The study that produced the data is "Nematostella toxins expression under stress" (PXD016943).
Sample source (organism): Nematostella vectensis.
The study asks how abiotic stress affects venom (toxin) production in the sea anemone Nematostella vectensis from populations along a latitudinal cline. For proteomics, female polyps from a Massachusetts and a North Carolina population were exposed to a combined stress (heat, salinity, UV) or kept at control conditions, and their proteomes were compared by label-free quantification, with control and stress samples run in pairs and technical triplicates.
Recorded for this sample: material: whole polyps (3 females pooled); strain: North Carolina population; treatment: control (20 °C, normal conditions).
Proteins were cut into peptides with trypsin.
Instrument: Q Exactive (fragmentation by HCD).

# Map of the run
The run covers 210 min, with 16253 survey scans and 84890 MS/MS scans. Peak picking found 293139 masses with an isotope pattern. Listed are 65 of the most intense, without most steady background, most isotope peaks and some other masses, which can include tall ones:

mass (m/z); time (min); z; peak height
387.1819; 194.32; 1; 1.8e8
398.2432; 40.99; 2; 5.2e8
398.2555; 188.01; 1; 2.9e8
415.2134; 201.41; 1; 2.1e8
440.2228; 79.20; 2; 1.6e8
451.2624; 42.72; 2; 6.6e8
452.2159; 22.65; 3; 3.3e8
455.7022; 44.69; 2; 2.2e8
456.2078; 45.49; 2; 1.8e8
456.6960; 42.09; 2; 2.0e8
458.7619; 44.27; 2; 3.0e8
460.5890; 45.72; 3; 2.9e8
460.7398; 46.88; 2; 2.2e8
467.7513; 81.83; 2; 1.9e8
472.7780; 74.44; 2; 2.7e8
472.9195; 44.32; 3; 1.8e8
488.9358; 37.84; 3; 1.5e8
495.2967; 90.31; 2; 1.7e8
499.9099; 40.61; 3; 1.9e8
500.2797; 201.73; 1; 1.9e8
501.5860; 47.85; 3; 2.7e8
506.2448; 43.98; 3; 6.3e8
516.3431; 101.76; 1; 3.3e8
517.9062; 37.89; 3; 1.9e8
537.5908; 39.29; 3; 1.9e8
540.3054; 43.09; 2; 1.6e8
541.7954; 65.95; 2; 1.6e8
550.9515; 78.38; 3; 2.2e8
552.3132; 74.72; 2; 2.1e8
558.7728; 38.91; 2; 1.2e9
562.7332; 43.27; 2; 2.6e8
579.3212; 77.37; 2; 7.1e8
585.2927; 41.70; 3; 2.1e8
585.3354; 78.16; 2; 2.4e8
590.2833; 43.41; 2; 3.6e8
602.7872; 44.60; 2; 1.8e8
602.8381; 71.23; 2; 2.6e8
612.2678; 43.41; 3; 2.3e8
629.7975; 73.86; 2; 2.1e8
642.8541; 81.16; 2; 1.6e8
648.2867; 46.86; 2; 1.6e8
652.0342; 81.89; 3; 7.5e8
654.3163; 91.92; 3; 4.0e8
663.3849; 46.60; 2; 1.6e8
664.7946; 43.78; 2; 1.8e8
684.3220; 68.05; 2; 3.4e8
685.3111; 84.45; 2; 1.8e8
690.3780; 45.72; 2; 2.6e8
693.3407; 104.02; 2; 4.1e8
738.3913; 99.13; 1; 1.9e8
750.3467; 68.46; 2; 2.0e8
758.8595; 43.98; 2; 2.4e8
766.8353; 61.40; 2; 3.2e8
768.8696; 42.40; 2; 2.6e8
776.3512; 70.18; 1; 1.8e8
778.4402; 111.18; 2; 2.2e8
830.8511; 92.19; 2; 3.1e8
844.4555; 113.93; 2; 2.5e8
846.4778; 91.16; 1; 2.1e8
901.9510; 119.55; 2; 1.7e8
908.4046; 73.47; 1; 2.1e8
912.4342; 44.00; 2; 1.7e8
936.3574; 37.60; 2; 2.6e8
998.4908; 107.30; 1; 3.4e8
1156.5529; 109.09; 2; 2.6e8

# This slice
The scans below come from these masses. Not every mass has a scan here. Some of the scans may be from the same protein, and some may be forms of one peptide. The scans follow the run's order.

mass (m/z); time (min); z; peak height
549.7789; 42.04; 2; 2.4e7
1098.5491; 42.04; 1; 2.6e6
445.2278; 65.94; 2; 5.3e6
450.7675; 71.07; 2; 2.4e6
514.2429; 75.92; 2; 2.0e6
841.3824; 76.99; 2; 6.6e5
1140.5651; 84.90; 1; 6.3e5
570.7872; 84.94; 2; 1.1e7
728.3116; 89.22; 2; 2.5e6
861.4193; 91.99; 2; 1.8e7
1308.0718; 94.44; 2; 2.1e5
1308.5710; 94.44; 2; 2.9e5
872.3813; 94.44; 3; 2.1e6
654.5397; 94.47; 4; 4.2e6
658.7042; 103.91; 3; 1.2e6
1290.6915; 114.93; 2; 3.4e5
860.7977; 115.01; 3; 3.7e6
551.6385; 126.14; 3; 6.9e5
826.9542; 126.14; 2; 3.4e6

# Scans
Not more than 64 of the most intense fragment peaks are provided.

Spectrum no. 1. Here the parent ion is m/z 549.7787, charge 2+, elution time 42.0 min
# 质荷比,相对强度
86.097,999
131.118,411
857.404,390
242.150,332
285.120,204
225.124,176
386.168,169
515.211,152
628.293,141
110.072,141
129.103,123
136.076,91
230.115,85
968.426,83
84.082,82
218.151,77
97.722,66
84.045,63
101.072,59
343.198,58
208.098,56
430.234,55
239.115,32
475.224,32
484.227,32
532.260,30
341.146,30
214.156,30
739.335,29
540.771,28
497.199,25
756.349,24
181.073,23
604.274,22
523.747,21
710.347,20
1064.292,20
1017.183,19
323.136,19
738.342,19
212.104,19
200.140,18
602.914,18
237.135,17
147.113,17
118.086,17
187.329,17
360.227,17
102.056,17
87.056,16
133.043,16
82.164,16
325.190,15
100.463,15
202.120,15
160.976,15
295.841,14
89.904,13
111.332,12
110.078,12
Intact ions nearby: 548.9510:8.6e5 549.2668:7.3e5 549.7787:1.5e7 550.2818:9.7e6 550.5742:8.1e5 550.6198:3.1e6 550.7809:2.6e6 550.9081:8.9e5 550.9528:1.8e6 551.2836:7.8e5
Matches:
#1 LQTQIETHE, probability 0.99
Assignments: immonium E-18 = 84.045, immonium L/I = 86.097, immonium Q = 101.072, immonium E = 102.056, immonium H = 110.072, QT-28 internal = 202.120, QT-18 internal = 212.104, a2 = 214.156, b2-17 = 225.124, QT internal = 230.115, TH internal = 239.115, b2 = 242.150, y2 = 285.120, b3-18 = 325.190, b3 = 343.198, y3 = 386.168, y8-18^2 = 484.227, y4-18 = 497.199, y4 = 515.211, prec-18^2 = 540.771, y5 = 628.293, y6-18 = 738.342, y6-17 = 739.335, y6 = 756.349, y7 = 857.404, y8-17 = 968.426

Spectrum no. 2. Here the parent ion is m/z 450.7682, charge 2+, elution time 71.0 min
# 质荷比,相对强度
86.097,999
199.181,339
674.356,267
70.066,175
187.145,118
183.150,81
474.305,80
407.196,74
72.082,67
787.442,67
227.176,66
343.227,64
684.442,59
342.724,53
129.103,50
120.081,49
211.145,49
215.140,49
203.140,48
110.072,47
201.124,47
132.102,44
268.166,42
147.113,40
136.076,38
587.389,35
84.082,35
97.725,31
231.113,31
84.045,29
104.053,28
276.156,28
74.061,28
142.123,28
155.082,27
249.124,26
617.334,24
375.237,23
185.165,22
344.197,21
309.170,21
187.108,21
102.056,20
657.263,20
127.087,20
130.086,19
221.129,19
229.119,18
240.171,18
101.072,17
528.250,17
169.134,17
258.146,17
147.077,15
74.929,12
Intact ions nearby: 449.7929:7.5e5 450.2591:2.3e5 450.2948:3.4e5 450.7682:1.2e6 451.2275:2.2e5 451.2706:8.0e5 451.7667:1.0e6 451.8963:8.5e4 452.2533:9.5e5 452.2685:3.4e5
Matches:
#1 LLGPIMEK, probability 0.99
Assignments: immonium P = 70.066, immonium E-18 = 84.045, immonium K-17 = 84.082, immonium L/I = 86.097, immonium E = 102.056, immonium M = 104.053, GP-28 internal = 127.087, y1-18 = 129.103, y1-17 = 130.086, y1 = 147.113, GP internal = 155.082, PI-28 internal = 183.150, a2 = 199.181, PI internal = 211.145, b2 = 227.176, y2-18 = 258.146, LGP internal = 268.166, y2 = 276.156, y5^2 = 309.170, y3 = 407.196, y5 = 617.334, y6 = 674.356, y7 = 787.442

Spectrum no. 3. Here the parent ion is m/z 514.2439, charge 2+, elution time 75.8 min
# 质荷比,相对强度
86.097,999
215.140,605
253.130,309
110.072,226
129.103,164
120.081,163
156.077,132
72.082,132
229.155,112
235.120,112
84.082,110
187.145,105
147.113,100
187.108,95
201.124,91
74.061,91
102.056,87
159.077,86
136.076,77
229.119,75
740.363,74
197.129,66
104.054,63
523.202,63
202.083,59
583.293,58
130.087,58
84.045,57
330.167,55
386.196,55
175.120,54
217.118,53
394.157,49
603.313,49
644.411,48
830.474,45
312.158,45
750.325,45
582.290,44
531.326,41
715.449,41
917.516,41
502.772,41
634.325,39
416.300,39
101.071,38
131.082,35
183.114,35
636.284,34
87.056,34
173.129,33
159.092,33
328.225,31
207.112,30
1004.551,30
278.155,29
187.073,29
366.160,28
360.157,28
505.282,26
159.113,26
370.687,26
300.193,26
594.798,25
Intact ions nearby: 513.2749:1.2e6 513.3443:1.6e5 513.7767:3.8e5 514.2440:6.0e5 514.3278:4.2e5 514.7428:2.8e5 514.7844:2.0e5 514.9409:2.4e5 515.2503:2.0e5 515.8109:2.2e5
Matches:
#1 TGEPFDFSK, probability 0.30
Assignments: a1 = 74.061, immonium E-18 = 84.045, immonium K-17 = 84.082, immonium E = 102.056, immonium F = 120.081, y1-18 = 129.103, y1-17 = 130.087, a2 = 131.082, y1 = 147.113, b2 = 159.077, y2-17 = 217.118, y6^2 = 370.687, y6 = 740.363

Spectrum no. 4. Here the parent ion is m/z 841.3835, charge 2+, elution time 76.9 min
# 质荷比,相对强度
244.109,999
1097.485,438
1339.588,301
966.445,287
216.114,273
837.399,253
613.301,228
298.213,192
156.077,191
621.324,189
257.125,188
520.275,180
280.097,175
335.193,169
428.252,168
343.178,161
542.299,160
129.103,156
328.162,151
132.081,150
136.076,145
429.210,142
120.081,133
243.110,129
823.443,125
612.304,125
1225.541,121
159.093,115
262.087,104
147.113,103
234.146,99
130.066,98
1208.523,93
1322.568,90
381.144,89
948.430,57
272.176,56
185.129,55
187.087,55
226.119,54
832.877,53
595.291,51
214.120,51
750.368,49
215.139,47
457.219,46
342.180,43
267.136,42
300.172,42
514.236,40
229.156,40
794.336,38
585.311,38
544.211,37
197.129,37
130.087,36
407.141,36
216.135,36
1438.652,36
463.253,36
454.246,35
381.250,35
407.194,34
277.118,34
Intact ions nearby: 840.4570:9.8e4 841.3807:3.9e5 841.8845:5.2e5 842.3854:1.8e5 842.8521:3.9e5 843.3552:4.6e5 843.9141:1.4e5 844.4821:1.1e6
Matches:
#1 GWVNQMESETGQTSK, probability 0.99
Assignments: y1-18 = 129.103, y1-17 = 130.087, y1 = 147.113, immonium W = 159.093, VN internal = 214.120, a2 = 216.114, y2-18 = 216.135, y2 = 234.146, NQ internal = 243.110, b2 = 244.109, y3 = 335.193, VNQ internal = 342.180, b3 = 343.178, b4 = 457.219, y4 = 463.253, y5 = 520.275, y6 = 621.324, y7 = 750.368, prec-17^2 = 832.877, y8 = 837.399, y9-18 = 948.430, y9 = 966.445, y10 = 1097.485, y11-17 = 1208.523, y11 = 1225.541, y12-17 = 1322.568, y12 = 1339.588, y13 = 1438.652

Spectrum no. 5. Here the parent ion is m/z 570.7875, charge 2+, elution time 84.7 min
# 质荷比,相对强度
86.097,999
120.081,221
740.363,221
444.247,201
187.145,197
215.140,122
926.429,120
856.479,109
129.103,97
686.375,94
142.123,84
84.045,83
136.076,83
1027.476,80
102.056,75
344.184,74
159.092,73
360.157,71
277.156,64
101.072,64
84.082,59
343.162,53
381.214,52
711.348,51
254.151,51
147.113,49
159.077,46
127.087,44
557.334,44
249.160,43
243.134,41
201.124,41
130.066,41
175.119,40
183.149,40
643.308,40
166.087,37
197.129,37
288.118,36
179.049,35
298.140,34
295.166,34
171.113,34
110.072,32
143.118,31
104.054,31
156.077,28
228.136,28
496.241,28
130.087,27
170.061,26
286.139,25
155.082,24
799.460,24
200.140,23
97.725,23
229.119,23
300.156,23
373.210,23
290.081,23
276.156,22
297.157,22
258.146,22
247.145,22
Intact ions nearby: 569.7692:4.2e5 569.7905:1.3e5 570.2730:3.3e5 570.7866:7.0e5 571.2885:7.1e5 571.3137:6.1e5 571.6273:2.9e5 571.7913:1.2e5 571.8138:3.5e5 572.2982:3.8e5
Matches:
#1 ITGEPFDFSK, probability 0.99
Assignments: immonium E-18 = 84.045, immonium K-17 = 84.082, immonium L/I = 86.097, immonium E = 102.056, immonium F = 120.081, y1-18 = 129.103, y1-17 = 130.087, y1 = 147.113, TG internal = 159.077, a2 = 187.145, b2-18 = 197.129, b2 = 215.140, b3-18 = 254.151, TGE internal = 288.118, PFD internal = 360.157, y3 = 381.214, y4 = 496.241, y5 = 643.308, y6 = 740.363, y8 = 926.429, y9 = 1027.476

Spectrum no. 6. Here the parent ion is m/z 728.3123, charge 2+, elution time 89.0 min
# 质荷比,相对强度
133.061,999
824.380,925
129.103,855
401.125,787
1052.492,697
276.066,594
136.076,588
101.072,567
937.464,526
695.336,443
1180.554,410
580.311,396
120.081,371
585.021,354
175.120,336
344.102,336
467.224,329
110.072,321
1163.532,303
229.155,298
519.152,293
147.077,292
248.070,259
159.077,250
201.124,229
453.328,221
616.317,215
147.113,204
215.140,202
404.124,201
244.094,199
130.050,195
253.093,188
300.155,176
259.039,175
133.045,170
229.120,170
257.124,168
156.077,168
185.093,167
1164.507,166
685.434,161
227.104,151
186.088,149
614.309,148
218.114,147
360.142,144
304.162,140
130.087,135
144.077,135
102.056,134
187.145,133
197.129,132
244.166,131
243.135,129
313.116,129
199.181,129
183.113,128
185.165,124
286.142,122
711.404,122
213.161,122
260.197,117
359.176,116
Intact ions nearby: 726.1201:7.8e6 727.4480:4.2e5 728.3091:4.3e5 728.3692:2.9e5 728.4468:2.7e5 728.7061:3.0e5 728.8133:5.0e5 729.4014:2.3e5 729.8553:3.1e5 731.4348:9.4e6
Matches:
#1 DC(+57.02)QDIEDLYER, probability 0.99
Assignments: immonium Q = 101.072, immonium E = 102.056, immonium C(cam) = 133.045, immonium Y = 136.076, y1 = 175.120, a2 = 248.070, b2 = 276.066, y2 = 304.162, b3 = 404.124, y3 = 467.224, b4 = 519.152, y4 = 580.311, y5 = 695.336, y6 = 824.380, y7 = 937.464, y8 = 1052.492, y9-17 = 1163.532, y9 = 1180.554

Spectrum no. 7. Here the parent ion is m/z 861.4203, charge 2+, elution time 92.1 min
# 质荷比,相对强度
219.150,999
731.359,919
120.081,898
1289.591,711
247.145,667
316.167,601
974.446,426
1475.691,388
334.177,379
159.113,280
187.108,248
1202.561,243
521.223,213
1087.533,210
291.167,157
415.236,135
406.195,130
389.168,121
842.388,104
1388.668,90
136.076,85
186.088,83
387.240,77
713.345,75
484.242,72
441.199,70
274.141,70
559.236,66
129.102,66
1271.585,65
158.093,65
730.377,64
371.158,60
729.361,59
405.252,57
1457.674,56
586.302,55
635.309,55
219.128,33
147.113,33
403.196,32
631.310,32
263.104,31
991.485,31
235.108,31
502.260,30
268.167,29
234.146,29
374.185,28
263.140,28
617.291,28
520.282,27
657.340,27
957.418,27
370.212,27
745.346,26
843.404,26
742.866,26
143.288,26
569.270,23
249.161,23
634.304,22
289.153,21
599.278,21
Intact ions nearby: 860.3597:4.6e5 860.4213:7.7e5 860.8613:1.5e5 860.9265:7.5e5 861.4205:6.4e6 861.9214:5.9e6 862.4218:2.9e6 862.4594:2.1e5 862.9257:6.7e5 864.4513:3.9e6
Matches:
#1 FVSVSDLNEPIDDGSK, probability 0.99
Assignments: immonium F = 120.081, y1-18 = 129.102, y1 = 147.113, VS-28 internal = 159.113, VS internal = 187.108, a2 = 219.150, y2 = 234.146, b2 = 247.145, y3-17 = 274.141, y3 = 291.167, b3-18 = 316.167, b3 = 334.177, y4-17 = 389.168, y4 = 406.195, b4-18 = 415.236, PIDD internal = 441.199, b5 = 520.282, y5 = 521.223, b6-18 = 617.291, y6 = 634.304, b6 = 635.309, y7-18 = 713.345, b7-18 = 730.377, y7 = 731.359, y8-18 = 842.388, y9-17 = 957.418, y9 = 974.446, b9 = 991.485, y10 = 1087.533, y11 = 1202.561, y12-18 = 1271.585, y12 = 1289.591, y13 = 1388.668, y14-18 = 1457.674, y14 = 1475.691

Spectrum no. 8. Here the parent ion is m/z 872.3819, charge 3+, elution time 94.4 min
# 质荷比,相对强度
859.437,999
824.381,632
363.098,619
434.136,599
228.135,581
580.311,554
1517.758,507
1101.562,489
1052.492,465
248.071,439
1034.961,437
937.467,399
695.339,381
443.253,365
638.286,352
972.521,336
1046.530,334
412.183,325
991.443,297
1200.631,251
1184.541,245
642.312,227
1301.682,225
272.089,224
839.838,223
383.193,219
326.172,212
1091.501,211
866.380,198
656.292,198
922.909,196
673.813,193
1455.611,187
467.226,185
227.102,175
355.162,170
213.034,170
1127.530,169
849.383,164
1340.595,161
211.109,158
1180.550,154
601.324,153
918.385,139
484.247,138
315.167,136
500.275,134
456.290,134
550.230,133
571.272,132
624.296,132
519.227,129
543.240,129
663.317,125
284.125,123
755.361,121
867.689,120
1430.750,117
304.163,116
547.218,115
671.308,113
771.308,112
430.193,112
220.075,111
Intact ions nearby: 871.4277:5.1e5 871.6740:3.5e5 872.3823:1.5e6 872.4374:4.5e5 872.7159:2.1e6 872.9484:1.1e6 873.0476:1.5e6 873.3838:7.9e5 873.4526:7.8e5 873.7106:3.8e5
Compared with scan 6, the neutral mass is about 1159.51 Da heavier. Recurring here: scan 6's y2, y3, y4, y5, y6, y7, y8 and y9.
Matches:
#1 SC(+57.02)DALSHFNKDC(+57.02)QDIEDLYER, probability 0.99
Assignments: a2 = 220.075, b2 = 248.071, y2 = 304.163, b3 = 363.098, b4 = 434.136, y3 = 467.226, a5 = 519.227, b5 = 547.218, y4 = 580.311, y5 = 695.339, b7 = 771.308, y6 = 824.381, b14^2 = 839.838, y13^2 = 849.383, prec-18^3 = 866.380, b8 = 918.385, y14^2 = 922.909, y7 = 937.467, y15^2 = 991.443, y16^2 = 1034.961, y8 = 1052.492, y17^2 = 1091.501, y9 = 1180.550, y19^2 = 1184.541, y10 = 1340.595, y11 = 1455.611
Looks chimeric with: VQSETVELPVLC(+57.02)GGEK, 2+, precursor 872.95. Ions: b2 = 228.135, b3 = 315.167, y5 = 550.230, y6 = 663.317, y8 = 859.437, y9 = 972.521, y10 = 1101.562, y11 = 1200.631, y12 = 1301.682, y14 = 1517.758

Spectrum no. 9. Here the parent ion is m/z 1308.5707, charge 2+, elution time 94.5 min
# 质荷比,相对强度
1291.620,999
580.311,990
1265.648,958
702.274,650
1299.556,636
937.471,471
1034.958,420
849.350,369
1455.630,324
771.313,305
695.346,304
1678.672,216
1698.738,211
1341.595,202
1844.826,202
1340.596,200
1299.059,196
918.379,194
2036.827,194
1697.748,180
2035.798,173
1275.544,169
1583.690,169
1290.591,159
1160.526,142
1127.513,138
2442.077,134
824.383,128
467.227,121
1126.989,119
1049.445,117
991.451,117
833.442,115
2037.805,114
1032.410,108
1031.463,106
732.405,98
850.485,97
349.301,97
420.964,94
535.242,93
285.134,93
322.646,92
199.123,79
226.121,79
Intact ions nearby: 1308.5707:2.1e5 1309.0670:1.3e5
Matches:
#1 SC(+57.02)DALSHFNKDC(+57.02)QDIEDLYER at M+1, probability 0.99
Assignments: HF internal = 285.134, y3 = 467.227, y4 = 580.311, y5 = 695.346, b7 = 771.313, y6 = 824.383, b8 = 918.379, y7 = 937.471, y15^2 = 991.451, b9 = 1032.410, y16^2 = 1034.958, b10 = 1160.526, b11 = 1275.544, prec-18^2 = 1299.059, prec-17^2 = 1299.556, y10 = 1340.596, y10 isotope = 1341.595, y11 = 1455.630, y12 = 1583.690, b14 = 1678.672, y13 = 1697.748, y13 isotope = 1698.738, y14 = 1844.826, b17 = 2035.798

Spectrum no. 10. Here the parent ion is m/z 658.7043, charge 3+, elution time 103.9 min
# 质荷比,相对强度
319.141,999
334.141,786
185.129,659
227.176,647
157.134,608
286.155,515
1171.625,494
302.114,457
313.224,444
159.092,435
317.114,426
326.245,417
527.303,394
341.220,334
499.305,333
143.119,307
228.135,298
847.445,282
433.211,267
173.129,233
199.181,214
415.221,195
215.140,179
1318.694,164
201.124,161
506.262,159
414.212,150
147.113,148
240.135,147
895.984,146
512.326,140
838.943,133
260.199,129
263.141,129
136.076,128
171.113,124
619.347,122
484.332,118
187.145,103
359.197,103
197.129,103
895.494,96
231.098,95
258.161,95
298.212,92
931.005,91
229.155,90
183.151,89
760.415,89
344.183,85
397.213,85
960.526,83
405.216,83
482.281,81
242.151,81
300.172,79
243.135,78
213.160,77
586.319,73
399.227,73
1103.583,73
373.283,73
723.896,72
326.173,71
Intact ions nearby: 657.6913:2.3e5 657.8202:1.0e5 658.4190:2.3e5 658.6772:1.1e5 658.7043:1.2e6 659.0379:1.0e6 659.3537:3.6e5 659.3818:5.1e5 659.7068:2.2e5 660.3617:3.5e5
Matches:
#1 LALTEKFPNLSEEEIIK, probability 0.99
Assignments: y1 = 147.113, a2 = 157.134, b2 = 185.129, y3^2 = 187.145, y2 = 260.199, b3 = 298.212, LTE-18 internal = 326.173, LTE internal = 344.183, TEK internal = 359.197, y3 = 373.283, EKF internal = 405.216, y7-18^2 = 415.221, TEKF internal = 506.262, y10^2 = 586.319, y12^2 = 723.896, y6 = 760.415, y14^2 = 838.943, y7 = 847.445, y15^2 = 895.494, y16^2 = 931.005, y8 = 960.526, y10 = 1171.625, y11 = 1318.694

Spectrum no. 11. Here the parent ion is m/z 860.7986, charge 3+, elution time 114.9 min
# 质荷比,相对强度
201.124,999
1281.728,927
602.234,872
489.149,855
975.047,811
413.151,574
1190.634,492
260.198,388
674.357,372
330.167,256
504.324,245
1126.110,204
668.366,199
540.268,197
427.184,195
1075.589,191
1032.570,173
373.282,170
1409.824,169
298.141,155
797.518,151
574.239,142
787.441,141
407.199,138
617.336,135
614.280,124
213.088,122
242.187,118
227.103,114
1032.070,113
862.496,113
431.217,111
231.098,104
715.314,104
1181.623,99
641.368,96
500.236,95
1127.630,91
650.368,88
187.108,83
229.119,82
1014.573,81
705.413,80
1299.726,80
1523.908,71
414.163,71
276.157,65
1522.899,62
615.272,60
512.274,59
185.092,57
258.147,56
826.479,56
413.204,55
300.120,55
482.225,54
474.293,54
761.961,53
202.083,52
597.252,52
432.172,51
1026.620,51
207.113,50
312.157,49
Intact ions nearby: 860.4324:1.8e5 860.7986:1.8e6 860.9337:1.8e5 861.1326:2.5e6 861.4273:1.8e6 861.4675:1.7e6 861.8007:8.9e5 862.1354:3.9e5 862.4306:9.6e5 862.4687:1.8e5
Relative to scan 2, the neutral mass is about 1679.85 Da heavier. Shared peaks include that scan's y2, y3, y5, y6 and y7.
Matches:
#1 TVETSNPEAELKPGLNLLGPIMEK, probability 0.99
Assignments: b2 = 201.124, SN internal = 202.083, ET-18 internal = 213.088, PE internal = 227.103, VE internal = 229.119, ET internal = 231.098, LK internal = 242.187, y2-18 = 258.147, y2 = 276.157, PEA internal = 298.141, b3-18 = 312.157, b3 = 330.167, y3 = 407.199, b4-18 = 413.204, PEAE internal = 427.184, b4 = 431.217, ETSN internal = 432.172, b5-18 = 500.236, PEAEL internal = 540.268, b6-18 = 614.280, b6-17 = 615.272, y5 = 617.336, y12^2 = 641.368, PEAELK internal = 668.366, y6 = 674.357, y13^2 = 705.413, y14^2 = 761.961, y7 = 787.441, y15^2 = 826.479, y18^2 = 975.047, y9 = 1014.573, y19^2 = 1032.070, y19^2 isotope = 1032.570, y20^2 = 1075.589, y21^2 = 1126.110, y22-18^2 = 1181.623, y22^2 = 1190.634, y12 = 1281.728, y13 = 1409.824, y14 = 1522.899, y14 isotope = 1523.908

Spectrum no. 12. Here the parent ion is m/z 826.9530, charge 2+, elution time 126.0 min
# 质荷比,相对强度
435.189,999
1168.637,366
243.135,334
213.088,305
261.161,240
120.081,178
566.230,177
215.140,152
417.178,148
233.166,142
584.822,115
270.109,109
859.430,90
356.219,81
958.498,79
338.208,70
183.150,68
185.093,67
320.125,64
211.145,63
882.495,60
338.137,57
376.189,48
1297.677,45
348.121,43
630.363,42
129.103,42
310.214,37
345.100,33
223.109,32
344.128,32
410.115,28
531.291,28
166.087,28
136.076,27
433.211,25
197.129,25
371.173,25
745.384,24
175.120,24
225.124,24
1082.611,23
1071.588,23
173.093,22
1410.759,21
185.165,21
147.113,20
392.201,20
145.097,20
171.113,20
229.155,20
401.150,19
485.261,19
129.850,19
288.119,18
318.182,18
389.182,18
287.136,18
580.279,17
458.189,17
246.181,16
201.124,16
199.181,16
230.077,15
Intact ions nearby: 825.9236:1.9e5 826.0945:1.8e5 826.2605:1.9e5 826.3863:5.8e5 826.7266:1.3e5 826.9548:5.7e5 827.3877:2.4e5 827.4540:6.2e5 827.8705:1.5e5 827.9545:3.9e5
Matches:
#1 ELLEPLVNDVLNER, probability 0.99
Assignments: y1 = 175.120, a2 = 215.140, b2-18 = 225.124, b2 = 243.135, y2-17 = 287.136, PLV internal = 310.214, b3-18 = 338.208, b3 = 356.219, b4 = 485.261, y4 = 531.291, y10^2 = 584.822, y5 = 630.363, y6 = 745.384, y7 = 859.430, y8 = 958.498, y9 = 1071.588, y10 = 1168.637, y11 = 1297.677, y12 = 1410.759

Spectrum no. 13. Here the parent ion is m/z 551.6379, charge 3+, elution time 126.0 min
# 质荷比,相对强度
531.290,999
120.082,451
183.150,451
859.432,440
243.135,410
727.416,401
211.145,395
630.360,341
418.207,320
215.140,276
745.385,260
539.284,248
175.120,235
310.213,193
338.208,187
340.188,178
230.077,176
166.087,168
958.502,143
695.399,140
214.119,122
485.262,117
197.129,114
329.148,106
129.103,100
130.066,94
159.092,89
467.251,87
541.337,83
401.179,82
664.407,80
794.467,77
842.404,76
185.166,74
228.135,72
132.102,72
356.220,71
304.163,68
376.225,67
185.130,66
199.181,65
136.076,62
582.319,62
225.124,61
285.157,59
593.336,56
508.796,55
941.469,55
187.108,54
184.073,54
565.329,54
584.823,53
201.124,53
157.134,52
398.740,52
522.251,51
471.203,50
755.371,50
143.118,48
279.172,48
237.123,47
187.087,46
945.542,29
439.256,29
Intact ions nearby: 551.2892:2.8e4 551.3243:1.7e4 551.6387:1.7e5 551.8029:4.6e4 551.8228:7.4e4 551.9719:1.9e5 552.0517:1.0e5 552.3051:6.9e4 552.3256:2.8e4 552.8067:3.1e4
Same neutral mass as scan 12, in a different charge state and at about the same time. The peaks in common include scan 12's b4, y1, y4, y5, y6, y7, y8 and y10^2.
Matches:
#1 ELLEPLVNDVLNER, probability 0.99
Assignments: y1 = 175.120, PL-28 internal = 183.150, PL internal = 211.145, VN internal = 214.119, a2 = 215.140, b2-18 = 225.124, LN internal = 228.135, ND internal = 230.077, b2 = 243.135, y2 = 304.163, PLV internal = 310.213, VND internal = 329.148, b3-18 = 338.208, LEP internal = 340.188, b3 = 356.220, y3-17 = 401.179, y3 = 418.207, EPLV internal = 439.256, b4-18 = 467.251, b4 = 485.262, y4 = 531.290, PLVND internal = 539.284, b5 = 582.319, y10^2 = 584.823, y5 = 630.360, b6 = 695.399, y6 = 745.385, b7 = 794.467, y7-17 = 842.404, y7 = 859.432, y8-17 = 941.469, y8 = 958.502

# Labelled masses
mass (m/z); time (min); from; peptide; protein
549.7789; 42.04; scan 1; LQTQIETHE; Rab GDP dissociation inhibitor (A7RW44)
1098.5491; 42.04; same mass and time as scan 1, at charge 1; LQTQIETHE; Rab GDP dissociation inhibitor (A7RW44)
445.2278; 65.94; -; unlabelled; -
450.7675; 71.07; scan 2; LLGPIMEK; Rab GDP dissociation inhibitor (A7RW44)
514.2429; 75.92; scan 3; TGEPFDFSK (only a guess); Rab GDP dissociation inhibitor (A7RW44), if the peptide is right
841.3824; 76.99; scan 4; GWVNQMESETGQTSK; Ras-GAP domain-containing protein (A7SXE3)
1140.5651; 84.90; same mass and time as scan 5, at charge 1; ITGEPFDFSK; Rab GDP dissociation inhibitor (A7RW44)
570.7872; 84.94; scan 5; ITGEPFDFSK; Rab GDP dissociation inhibitor (A7RW44)
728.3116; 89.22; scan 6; DC(+57.02)QDIEDLYER; Rab GDP dissociation inhibitor (A7RW44)
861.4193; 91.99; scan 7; FVSVSDLNEPIDDGSK; Rab GDP dissociation inhibitor (A7RW44)
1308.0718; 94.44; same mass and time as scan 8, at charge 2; SC(+57.02)DALSHFNKDC(+57.02)QDIEDLYER; Rab GDP dissociation inhibitor (A7RW44)
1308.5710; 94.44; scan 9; SC(+57.02)DALSHFNKDC(+57.02)QDIEDLYER at M+1; Rab GDP dissociation inhibitor (A7RW44)
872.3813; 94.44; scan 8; SC(+57.02)DALSHFNKDC(+57.02)QDIEDLYER; Rab GDP dissociation inhibitor (A7RW44)
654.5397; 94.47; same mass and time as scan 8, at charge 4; SC(+57.02)DALSHFNKDC(+57.02)QDIEDLYER; Rab GDP dissociation inhibitor (A7RW44)
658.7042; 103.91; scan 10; LALTEKFPNLSEEEIIK; Ras-GAP domain-containing protein (A7SXE3)
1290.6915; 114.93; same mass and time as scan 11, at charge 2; TVETSNPEAELKPGLNLLGPIMEK; Rab GDP dissociation inhibitor (A7RW44)
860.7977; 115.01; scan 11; TVETSNPEAELKPGLNLLGPIMEK; Rab GDP dissociation inhibitor (A7RW44)
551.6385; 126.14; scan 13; ELLEPLVNDVLNER; Ras-GAP domain-containing protein (A7SXE3)
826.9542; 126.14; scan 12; ELLEPLVNDVLNER; Ras-GAP domain-containing protein (A7SXE3)

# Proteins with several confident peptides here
- Scans 1, 2, 5, 6, 7, 8, 9 and 11: 7 peptides of Rab GDP dissociation inhibitor (NEMVEDRAFT_v1g163393, A7RW44). These scans cover residues 360-399 and 407-446 of its 446 residues. Scan 3 may belong here too.
- Scans 4, 10, 12 and 13: 3 peptides of Ras-GAP domain-containing protein (NEMVEDRAFT_v1g218988, A7SXE3). These scans cover residues 158-171, 185-199 and 257-273 of its 794 residues.